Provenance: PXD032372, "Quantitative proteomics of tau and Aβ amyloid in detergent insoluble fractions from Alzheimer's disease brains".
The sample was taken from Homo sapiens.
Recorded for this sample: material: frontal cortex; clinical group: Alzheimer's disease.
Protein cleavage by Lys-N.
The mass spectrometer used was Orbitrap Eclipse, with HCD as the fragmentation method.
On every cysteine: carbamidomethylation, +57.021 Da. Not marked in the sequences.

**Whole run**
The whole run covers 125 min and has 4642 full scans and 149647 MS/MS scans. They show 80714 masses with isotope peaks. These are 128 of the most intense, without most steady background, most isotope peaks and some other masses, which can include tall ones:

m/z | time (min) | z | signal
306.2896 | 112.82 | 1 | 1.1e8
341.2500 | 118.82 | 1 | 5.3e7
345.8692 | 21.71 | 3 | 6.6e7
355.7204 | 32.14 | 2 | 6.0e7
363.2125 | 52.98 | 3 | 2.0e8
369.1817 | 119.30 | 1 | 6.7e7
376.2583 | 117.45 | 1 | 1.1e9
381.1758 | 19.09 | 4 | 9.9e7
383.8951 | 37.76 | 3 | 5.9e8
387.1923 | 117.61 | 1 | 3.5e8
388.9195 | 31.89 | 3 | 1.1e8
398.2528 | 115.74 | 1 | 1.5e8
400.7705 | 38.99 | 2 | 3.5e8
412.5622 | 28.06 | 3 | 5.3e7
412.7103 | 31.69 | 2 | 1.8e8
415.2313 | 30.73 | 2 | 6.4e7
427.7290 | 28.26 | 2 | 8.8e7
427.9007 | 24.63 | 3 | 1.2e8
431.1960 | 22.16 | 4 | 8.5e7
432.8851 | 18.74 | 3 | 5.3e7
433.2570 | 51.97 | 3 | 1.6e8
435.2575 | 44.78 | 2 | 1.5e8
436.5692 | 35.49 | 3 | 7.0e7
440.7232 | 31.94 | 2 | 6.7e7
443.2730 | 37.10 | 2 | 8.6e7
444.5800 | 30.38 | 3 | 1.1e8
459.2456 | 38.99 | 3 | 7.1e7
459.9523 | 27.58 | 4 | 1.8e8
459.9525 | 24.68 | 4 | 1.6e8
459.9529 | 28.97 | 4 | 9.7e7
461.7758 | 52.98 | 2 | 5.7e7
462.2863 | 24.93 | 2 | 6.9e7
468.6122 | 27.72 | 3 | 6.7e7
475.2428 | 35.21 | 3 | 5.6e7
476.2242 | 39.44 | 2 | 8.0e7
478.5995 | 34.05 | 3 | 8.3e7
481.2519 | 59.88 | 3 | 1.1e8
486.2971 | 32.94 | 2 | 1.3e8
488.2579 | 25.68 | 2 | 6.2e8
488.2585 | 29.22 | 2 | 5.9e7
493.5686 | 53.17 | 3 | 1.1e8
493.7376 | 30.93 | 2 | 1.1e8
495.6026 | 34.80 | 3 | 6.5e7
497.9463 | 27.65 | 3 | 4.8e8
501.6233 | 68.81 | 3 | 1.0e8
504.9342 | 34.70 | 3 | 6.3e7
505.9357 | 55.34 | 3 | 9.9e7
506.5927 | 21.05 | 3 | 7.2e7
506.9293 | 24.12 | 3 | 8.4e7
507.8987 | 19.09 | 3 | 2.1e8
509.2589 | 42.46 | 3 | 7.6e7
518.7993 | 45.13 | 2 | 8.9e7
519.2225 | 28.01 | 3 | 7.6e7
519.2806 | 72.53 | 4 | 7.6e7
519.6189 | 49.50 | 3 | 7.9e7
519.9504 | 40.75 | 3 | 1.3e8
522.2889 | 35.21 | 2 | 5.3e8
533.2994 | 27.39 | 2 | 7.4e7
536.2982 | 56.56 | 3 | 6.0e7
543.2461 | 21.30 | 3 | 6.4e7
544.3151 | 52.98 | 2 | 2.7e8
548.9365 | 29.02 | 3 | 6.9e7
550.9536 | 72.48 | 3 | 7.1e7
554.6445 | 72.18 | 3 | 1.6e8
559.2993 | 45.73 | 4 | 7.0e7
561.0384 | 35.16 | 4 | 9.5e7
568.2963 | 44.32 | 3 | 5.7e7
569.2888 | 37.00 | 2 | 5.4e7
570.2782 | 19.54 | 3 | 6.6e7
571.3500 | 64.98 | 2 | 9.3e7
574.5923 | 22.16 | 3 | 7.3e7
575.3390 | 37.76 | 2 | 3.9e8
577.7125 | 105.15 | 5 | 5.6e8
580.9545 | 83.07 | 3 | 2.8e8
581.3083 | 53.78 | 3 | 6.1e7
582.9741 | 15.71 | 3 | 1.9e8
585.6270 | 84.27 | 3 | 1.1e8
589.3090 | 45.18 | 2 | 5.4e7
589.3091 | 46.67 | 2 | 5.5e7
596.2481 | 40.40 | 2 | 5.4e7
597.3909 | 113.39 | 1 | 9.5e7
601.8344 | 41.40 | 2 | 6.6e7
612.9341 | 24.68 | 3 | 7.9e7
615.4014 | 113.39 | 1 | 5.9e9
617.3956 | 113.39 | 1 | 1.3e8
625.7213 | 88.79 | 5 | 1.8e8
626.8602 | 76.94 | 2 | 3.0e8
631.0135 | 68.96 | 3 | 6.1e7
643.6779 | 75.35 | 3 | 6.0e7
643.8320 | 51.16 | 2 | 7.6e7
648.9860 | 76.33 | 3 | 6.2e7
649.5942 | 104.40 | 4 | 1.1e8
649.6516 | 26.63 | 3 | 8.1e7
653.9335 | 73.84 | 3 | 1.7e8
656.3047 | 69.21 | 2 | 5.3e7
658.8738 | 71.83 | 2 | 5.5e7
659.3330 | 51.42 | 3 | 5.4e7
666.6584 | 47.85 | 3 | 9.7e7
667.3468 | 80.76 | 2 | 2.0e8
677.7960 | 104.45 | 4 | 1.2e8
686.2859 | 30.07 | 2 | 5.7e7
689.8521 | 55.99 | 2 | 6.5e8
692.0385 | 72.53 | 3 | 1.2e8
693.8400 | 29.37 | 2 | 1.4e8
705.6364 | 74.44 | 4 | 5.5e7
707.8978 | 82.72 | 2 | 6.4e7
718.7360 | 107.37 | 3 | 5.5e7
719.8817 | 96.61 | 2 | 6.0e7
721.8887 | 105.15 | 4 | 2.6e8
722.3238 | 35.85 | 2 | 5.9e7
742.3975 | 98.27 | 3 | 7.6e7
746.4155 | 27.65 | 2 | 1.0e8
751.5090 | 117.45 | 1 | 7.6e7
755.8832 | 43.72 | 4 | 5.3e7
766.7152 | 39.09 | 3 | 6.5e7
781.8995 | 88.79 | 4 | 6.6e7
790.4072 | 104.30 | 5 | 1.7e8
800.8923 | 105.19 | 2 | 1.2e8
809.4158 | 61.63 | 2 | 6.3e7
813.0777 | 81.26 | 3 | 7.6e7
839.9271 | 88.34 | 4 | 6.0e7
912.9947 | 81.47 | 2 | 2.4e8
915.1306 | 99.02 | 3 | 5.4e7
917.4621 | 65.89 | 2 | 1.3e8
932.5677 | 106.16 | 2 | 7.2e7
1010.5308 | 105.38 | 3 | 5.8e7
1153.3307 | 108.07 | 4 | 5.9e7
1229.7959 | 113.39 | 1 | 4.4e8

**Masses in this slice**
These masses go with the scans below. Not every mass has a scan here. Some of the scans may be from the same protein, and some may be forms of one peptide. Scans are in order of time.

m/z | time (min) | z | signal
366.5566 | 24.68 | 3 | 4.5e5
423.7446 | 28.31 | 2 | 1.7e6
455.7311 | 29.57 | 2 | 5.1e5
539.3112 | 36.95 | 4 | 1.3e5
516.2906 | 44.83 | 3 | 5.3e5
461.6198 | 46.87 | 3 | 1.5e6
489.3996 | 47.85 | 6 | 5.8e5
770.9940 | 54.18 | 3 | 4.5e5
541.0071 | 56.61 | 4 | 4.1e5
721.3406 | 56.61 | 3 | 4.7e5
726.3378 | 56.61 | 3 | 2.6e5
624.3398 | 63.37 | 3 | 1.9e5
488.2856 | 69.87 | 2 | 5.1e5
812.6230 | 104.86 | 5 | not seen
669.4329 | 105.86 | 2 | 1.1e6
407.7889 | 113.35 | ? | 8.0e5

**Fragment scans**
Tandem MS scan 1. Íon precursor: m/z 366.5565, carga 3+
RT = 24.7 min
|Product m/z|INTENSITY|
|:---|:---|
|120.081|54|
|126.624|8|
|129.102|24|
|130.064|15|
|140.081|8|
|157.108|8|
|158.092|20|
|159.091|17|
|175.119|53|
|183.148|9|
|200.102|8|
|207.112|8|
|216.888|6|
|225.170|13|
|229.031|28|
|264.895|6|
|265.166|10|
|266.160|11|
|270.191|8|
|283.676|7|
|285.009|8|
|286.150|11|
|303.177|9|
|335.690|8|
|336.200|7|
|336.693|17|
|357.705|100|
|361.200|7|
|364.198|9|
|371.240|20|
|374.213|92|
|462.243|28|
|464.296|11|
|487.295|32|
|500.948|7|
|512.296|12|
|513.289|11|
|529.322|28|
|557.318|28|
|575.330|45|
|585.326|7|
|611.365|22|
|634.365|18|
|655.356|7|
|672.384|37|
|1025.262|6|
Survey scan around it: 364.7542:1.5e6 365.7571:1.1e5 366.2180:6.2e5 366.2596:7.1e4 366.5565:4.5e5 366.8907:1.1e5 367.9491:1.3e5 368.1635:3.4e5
Ions assigned: 175.12 (y1+) | 303.18 (y2+) | 374.21 (y3+) | 487.30 (y4+) | 634.37 (y5+) | 266.16 (b2+) | 464.30 (b4+) | 611.37 (b5+) | 157.11 (y1-H2O+) | 158.09 (y1-NH3+) | 286.15 (y2-NH3+) | 336.20 (internal HVV) | 120.08 (imm. F)
Peptide: KHVVFIAQR - 0.99

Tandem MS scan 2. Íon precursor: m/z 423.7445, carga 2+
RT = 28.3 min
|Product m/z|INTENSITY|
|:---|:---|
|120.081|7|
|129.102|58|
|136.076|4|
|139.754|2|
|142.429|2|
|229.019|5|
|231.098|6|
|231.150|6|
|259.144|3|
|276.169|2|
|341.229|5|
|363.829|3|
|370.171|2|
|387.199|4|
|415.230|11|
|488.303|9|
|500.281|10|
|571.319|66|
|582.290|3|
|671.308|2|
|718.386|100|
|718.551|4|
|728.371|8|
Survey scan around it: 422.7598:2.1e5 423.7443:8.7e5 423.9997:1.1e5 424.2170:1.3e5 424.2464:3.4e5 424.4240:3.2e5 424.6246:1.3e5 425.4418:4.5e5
Ions assigned: 231.10 (y2+) | 387.20 (y3+) | 500.28 (y4+) | 571.32 (y5+) | 718.39 (y6+) | 276.17 (b2+) | 370.17 (y3-NH3+) | 259.14 (b2-NH3+) | 415.23 (precursor-NH3++) | 341.23 (internal AIR) | 120.08 (imm. F)
Peptide: KFAIRPD - 0.99

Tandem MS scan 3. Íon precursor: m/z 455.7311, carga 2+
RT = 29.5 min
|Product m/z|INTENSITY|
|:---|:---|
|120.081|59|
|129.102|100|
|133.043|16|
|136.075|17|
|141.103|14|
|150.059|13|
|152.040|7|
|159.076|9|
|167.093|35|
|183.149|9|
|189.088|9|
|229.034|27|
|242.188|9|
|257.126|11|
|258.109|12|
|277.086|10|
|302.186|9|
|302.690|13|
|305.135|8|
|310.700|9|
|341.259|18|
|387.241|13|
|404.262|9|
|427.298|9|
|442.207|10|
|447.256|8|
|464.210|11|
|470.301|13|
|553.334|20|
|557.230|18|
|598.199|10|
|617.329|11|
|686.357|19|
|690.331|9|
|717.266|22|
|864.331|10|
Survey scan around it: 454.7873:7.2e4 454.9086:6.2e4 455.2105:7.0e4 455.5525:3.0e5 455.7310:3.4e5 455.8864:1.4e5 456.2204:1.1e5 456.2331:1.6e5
Ions assigned: 242.19 (b2+) | 341.26 (b3+) | 470.30 (b4+) | 617.33 (b5+) | 189.09 (y2-H2O+) | 553.33 (b5-CH4SO+) | 686.36 (b6-H2O+)
Peptide: KIVEM(+15.99)STS - 0.90

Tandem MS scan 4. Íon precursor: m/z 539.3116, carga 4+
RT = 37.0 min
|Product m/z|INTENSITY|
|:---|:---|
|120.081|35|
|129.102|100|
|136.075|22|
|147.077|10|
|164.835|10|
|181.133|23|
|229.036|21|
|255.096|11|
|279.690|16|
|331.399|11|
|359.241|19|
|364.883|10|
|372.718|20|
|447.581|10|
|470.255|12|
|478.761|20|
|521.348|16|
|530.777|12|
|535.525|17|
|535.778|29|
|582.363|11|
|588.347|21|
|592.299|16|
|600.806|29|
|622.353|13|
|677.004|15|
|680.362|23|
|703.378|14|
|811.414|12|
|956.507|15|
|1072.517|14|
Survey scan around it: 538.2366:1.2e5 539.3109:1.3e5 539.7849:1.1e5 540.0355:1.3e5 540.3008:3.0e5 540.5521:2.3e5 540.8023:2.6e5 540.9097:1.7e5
Ions assigned: nothing assigned
Peptide: no reliable match

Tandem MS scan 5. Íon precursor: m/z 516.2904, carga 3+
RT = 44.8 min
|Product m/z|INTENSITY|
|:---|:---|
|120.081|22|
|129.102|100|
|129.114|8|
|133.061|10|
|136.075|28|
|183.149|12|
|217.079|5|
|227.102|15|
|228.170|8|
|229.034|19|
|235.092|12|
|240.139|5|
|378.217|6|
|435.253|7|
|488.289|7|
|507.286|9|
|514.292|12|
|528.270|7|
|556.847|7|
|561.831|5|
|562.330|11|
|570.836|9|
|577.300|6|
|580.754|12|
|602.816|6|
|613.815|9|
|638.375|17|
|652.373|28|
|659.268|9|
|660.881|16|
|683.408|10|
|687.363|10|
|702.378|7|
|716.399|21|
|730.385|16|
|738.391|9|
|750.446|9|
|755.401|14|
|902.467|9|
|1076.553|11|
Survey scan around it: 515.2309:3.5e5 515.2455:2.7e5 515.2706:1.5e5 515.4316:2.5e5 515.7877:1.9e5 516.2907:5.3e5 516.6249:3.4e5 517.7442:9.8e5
Ions assigned: 228.17 (b2+) | 687.36 (b6+) | 514.29 (b9++) | 570.84 (b10++) | 652.37 (b11++) | 716.40 (b12++) | 227.10 (y2-NH3+) | 730.39 (y6-NH3+) | 561.83 (b10-H2O++) | 562.33 (b10-NH3++) | 129.11 (imm. R) | 136.08 (imm. Y)
Peptide: KVKTDDIARIYQP - 0.99

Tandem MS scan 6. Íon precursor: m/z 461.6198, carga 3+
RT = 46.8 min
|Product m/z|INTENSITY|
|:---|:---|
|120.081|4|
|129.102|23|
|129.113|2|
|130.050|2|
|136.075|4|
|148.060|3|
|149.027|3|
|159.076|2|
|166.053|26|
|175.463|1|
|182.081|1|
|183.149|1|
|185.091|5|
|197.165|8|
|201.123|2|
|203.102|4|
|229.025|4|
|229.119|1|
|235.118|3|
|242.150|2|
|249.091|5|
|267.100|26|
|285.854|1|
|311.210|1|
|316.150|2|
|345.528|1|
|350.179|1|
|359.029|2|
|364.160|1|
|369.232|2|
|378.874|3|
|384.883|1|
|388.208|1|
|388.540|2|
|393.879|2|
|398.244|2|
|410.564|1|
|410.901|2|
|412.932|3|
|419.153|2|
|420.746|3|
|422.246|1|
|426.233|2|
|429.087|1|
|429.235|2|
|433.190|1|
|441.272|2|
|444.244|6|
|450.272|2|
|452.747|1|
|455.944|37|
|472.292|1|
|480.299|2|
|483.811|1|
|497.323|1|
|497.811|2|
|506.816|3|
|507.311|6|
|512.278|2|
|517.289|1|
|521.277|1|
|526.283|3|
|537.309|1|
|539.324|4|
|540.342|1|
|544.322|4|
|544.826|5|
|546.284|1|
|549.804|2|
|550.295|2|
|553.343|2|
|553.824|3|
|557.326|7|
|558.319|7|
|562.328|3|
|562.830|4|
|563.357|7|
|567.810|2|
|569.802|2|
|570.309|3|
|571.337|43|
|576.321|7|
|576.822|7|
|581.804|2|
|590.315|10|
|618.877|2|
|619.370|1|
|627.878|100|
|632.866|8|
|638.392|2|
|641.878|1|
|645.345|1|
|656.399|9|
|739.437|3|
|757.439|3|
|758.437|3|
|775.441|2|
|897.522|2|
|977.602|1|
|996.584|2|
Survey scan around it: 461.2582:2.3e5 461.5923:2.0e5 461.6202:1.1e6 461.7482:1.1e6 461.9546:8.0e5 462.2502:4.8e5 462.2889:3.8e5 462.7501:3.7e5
Ions assigned: 148.06 (y1+) | 546.28 (y4+) | 645.35 (y5+) | 758.44 (y6+) | 507.31 (y8++) | 571.34 (y9++) | 627.88 (y10++) | 130.05 (y1-H2O+) | 897.52 (y7-NH3+) | 996.58 (y8-NH3+) | 562.33 (y9-H2O++) | 562.83 (y9-NH3++) | 618.88 (y10-H2O++) | 619.37 (y10-NH3++) | 553.34 (b9-NH3++) | 455.94 (precursor-NH3+++) | 242.15 (internal IQ) | 129.11 (imm. R)
Peptide: KIQVRLVRELE - 0.99

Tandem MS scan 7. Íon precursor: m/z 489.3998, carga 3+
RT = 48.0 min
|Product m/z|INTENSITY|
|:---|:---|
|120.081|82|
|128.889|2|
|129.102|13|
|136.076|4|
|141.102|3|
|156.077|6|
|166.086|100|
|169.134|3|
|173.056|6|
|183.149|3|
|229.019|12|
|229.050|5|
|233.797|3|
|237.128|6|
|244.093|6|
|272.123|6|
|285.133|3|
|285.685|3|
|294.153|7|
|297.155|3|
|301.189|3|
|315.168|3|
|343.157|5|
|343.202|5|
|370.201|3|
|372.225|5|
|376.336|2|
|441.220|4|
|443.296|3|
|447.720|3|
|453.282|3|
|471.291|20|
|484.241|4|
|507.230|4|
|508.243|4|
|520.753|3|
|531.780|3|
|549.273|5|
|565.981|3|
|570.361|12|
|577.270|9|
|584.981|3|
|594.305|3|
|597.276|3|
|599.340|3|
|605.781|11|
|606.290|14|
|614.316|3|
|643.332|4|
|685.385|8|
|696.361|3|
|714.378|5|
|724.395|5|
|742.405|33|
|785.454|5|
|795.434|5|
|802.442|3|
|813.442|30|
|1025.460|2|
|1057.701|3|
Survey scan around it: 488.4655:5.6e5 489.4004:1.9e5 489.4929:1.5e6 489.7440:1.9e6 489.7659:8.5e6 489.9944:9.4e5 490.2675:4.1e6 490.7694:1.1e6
Ions assigned: nothing assigned
Peptide: none found
Some peaks fit a peptide that may have been co-isolated: KATAVVDGAF (2+, m/z 489.77): 166.09 (y1+) | 301.19 (b3+) | 372.23 (b4+) | 471.29 (b5+) | 508.24 (y5+) | 570.36 (b6+) | 685.39 (b7+) | 742.41 (b8+) | 813.44 (b9+)

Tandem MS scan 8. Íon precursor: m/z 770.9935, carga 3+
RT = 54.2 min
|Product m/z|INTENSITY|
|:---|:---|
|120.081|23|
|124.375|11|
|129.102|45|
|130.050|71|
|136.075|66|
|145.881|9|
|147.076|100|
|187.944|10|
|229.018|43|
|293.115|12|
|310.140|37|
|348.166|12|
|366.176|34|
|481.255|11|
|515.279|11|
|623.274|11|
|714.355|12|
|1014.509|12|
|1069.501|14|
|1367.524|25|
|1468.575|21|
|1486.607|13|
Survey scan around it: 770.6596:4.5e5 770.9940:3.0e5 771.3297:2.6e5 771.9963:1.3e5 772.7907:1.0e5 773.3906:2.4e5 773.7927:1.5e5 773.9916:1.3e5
Ions assigned: nothing assigned
Peptide: unknown

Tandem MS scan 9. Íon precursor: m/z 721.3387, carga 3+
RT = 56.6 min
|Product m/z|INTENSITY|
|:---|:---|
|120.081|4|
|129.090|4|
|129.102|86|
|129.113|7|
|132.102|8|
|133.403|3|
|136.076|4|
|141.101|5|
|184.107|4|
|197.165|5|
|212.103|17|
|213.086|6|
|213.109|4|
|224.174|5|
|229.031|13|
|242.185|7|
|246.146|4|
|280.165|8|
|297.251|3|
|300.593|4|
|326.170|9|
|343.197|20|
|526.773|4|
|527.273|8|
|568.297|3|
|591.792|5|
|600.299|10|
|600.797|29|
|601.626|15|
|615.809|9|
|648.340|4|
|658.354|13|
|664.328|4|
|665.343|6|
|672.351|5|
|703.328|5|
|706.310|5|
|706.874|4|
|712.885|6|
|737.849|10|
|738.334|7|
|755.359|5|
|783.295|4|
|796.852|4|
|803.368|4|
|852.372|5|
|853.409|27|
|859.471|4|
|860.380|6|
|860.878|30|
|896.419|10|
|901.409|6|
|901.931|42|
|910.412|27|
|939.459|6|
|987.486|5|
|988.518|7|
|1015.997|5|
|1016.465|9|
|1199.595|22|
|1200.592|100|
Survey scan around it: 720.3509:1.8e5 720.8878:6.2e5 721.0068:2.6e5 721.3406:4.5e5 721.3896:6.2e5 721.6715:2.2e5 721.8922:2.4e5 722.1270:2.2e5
Ions assigned: 132.10 (y1+) | 246.15 (y2+) | 343.20 (y3+) | 803.37 (y7+) | 129.10 (b2++) | 664.33 (b5+) | 737.85 (b12++) | 860.88 (b14++) | 910.41 (b15++) | 326.17 (y3-NH3+) | 852.37 (b14-NH3++) | 901.41 (b15-H2O++) | 136.08 (imm. Y)
Peptide: KKYEDICPSTHN(+0.98)MDVPNI - 0.50; or KKYEDICPSTHNMDVPNI as its M+1 isotope - 0.30; or other - 0.20
Either deamidation, or the instrument picked a heavier isotope.

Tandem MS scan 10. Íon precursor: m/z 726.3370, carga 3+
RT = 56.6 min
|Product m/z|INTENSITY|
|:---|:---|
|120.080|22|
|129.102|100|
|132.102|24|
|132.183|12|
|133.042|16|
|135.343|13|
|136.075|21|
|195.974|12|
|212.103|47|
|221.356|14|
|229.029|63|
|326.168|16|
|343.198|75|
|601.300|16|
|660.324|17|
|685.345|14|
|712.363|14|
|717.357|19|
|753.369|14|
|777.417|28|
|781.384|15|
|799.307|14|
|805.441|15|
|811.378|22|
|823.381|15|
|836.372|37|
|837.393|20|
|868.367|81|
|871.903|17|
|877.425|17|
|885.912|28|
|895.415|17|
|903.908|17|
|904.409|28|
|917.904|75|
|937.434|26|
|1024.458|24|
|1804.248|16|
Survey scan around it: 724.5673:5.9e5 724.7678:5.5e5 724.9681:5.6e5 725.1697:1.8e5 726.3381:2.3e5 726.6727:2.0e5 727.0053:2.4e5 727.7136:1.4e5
Ions assigned: 132.10 (y1+) | 343.20 (y3+) | 129.10 (b2++) | 777.42 (b6+) | 937.43 (b7+) | 868.37 (b14++) | 917.90 (b15++) | 326.17 (y3-NH3+) | 212.10 (internal PN) | 133.04 (imm. C(cam)) | 136.08 (imm. Y)
Peptide: KKYEDICPSTHNM(+15.99)DVPNI - 0.90

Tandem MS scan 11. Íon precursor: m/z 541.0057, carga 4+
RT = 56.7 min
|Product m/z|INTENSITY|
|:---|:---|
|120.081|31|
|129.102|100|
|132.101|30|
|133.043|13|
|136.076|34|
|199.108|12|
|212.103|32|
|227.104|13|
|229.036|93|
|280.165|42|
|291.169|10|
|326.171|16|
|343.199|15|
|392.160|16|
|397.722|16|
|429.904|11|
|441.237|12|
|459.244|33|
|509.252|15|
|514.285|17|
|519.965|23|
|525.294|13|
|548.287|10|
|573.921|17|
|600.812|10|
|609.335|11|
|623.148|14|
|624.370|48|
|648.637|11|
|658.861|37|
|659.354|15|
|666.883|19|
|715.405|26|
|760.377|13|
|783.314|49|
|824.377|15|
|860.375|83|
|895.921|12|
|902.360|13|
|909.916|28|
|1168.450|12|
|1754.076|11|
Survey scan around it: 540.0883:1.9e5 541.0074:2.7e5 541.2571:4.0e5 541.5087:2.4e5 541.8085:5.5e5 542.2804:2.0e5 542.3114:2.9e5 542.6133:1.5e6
Against scan 10, this peptide measures about 16.00 Da lighter. Shared peaks include scan 10's b2++, y1+ and y3+. Moved by the same mass, divided by the ion's charge: scan 10's b14++ to 860.38, b15++ to 909.92.
Ions assigned: 132.10 (y1+) | 343.20 (y3+) | 129.10 (b2++) | 860.38 (b14++) | 573.92 (b14+++) | 909.92 (b15++) | 326.17 (y3-NH3+) | 760.38 (b6-NH3+) | 133.04 (imm. C(cam)) | 136.08 (imm. Y)
Peptide: KKYEDICPSTHNMDVPNI - 0.60; or other - 0.40

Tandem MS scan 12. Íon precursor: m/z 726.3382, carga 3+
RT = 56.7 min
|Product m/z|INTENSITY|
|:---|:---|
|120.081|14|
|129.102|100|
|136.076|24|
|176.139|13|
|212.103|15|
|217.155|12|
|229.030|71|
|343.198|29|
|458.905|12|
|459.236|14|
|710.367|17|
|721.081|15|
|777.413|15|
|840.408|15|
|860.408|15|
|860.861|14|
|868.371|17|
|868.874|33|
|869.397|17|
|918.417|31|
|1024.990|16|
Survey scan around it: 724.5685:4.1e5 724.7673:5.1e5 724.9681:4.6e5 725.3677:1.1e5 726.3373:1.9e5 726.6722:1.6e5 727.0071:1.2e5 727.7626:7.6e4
Same precursor as scan 10 and at about the same time. Shared peaks include scan 10's b2++, b6+, b14++ and y3+.
Ions assigned: 343.20 (y3+) | 129.10 (b2++) | 777.41 (b6+) | 868.37 (b14++) | 136.08 (imm. Y) | 868.87 (b14++ isotope)
Peptide: KKYEDICPSTHNM(+15.99)DVPNI - 0.60; or other - 0.40

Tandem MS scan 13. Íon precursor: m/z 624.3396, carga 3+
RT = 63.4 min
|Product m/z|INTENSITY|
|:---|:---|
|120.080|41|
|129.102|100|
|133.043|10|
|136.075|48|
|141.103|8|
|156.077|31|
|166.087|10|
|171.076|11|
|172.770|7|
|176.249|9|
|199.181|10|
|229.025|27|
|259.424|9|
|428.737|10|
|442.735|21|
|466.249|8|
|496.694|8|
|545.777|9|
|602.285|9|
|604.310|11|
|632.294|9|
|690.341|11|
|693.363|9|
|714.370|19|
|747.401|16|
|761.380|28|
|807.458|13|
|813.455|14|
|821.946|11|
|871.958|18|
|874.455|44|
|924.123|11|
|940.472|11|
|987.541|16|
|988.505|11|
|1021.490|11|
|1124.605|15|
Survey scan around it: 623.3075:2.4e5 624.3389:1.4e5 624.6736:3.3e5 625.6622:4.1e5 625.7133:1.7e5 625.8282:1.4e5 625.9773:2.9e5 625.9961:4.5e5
Ions assigned: 690.34 (y6+) | 761.38 (y7+) | 874.46 (y8+) | 987.54 (y9+) | 1124.61 (y10+) | 714.37 (y13++) | 871.96 (y16++) | 747.40 (b7+) | 442.74 (b8++) | 602.29 (y5-NH3+) | 428.74 (y8-H2O++)
Peptide: KTTITMAHLLAAREDLS - 0.90

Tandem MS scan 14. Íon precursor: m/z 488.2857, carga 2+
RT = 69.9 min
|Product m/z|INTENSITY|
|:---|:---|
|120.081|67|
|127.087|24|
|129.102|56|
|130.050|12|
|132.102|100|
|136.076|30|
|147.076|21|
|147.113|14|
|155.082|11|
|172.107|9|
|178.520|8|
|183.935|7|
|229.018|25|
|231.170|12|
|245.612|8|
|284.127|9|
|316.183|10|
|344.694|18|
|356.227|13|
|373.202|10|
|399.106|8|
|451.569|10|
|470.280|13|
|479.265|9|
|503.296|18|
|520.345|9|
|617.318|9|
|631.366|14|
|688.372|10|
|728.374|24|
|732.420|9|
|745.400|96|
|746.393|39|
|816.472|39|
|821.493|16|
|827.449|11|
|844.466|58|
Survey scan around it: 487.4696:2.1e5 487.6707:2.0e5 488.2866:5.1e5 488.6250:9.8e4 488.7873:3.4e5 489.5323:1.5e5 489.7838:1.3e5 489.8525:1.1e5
Ions assigned: 132.10 (y1+) | 231.17 (y2+) | 356.23 (b4+) | 503.30 (b5+) | 631.37 (b6+) | 316.18 (b6++) | 688.37 (b7+) | 344.69 (b7++) | 745.40 (b8+) | 373.20 (b8++) | 844.47 (b9+) | 728.37 (b8-NH3+) | 827.45 (b9-NH3+) | 816.47 (a9+) | 120.08 (imm. F)
Peptide: KGGLFQGGVL - 0.99

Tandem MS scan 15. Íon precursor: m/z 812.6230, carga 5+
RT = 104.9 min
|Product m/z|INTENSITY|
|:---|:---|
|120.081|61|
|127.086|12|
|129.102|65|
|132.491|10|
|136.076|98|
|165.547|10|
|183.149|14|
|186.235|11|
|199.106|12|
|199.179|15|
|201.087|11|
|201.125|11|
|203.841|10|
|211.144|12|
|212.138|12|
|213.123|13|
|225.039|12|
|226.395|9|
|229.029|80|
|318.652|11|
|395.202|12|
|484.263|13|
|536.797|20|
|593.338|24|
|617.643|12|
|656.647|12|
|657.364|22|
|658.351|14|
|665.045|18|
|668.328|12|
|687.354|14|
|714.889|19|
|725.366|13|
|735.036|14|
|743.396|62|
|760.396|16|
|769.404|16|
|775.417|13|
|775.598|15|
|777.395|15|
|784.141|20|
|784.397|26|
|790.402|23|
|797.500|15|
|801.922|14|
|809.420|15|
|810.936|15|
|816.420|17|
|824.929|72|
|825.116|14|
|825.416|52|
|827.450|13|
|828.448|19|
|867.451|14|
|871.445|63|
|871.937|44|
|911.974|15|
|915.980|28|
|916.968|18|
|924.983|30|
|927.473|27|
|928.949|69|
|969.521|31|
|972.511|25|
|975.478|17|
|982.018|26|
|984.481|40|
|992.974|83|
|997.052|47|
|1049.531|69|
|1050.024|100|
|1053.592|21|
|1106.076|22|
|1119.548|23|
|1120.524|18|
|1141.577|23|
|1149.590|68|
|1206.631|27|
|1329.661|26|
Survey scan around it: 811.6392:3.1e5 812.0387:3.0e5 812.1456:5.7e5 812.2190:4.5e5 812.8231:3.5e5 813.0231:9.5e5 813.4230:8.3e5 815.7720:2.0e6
Ions assigned: 969.52 (y9+) | 871.45 (y16++) | 928.95 (y17++) | 992.97 (y18++) | 1049.53 (y19++) | 1106.08 (y20++) | 1149.59 (y21++) | 395.20 (b6++) | 536.80 (b9++) | 593.34 (b10++) | 657.36 (b11++) | 714.89 (b12++) | 743.40 (b13++) | 824.93 (b14++) | 924.98 (b16++) | 790.40 (y14-H2O++) | 984.48 (y18-NH3++) | 816.42 (b14-NH3++) | 915.98 (b16-H2O++) | 972.51 (b17-H2O++) | 183.15 (internal LP-CO) | 201.13 (internal LS) | 211.14 (internal LP) | 120.08 (imm. F) | 136.08 (imm. Y) | 1050.02 (y19++ isotope)
Peptide: KRNDFQLIGIQDGYLSLLQDSGEVREDLRLPEGDLG - 0.90

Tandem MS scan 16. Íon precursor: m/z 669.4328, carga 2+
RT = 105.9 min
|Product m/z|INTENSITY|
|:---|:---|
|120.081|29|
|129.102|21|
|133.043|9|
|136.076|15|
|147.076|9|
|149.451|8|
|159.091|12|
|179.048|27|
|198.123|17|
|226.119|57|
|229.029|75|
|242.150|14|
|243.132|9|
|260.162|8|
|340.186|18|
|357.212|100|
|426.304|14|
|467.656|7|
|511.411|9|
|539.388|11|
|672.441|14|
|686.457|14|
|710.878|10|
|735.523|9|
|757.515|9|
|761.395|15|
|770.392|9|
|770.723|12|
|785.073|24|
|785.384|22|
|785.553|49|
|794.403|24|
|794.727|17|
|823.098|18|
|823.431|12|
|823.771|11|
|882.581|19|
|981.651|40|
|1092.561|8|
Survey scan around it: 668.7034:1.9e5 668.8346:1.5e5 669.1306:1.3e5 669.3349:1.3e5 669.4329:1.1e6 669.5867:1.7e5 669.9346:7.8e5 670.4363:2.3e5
Ions assigned: 260.16 (y2+) | 357.21 (y3+) | 426.30 (b4+) | 539.39 (b5+) | 686.46 (b6+) | 882.58 (b8+) | 981.65 (b9+) | 242.15 (y2-H2O+) | 243.13 (y2-NH3+) | 340.19 (y3-NH3+) | 120.08 (imm. F)
Peptide: KAIIIFVPVPQL - 0.99

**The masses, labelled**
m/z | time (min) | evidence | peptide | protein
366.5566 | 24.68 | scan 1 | KHVVFIAQR | RPS7
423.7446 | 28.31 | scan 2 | KFAIRPD | CYB5R3
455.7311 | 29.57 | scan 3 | KIVEM(+15.99)STS | EIF5A (or a close relative)
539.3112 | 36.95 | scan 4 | unknown | -
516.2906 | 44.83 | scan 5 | KVKTDDIARIYQP | FAM98B
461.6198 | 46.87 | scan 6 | KIQVRLVRELE | RPS7
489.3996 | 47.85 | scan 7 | unknown | -
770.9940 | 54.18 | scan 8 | unknown | -
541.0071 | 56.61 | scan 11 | KKYEDICPSTHNMDVPNI (uncertain) | EIF5A (or a close relative), if the peptide is right
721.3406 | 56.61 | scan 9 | KKYEDICPSTHN(+0.98)MDVPNI (uncertain) | EIF5A (or a close relative), if the peptide is right
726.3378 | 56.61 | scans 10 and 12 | KKYEDICPSTHNM(+15.99)DVPNI | EIF5A (or a close relative)
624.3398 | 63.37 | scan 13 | KTTITMAHLLAAREDLS | FAM98B
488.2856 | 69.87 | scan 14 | KGGLFQGGVL | WIPF2
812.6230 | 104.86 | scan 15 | KRNDFQLIGIQDGYLSLLQDSGEVREDLRLPEGDLG | EIF5A
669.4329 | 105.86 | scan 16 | KAIIIFVPVPQL | RPS7
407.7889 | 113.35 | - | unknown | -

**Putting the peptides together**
- Scans 1, 6 and 16: 3 peptides of Small ribosomal subunit protein eS7 (RPS7, P62081). These scans cover residues 58-69, 74-84 and 90-98 of its 194 residues.
- Scans 3, 10 and 15: 3 peptides of Eukaryotic translation initiation factor 5A-1 (EIF5A, P63241). These scans cover residues 39-46 and 67-120 of its 154 residues. 2 of the peptides could also come from a close relative. Scans 9, 11 and 12 may belong here too.
- Scans 5 and 13: 2 peptides of Protein FAM98B (FAM98B, Q52LJ0). These scans cover residues 243-255 and 263-279 of its 433 residues.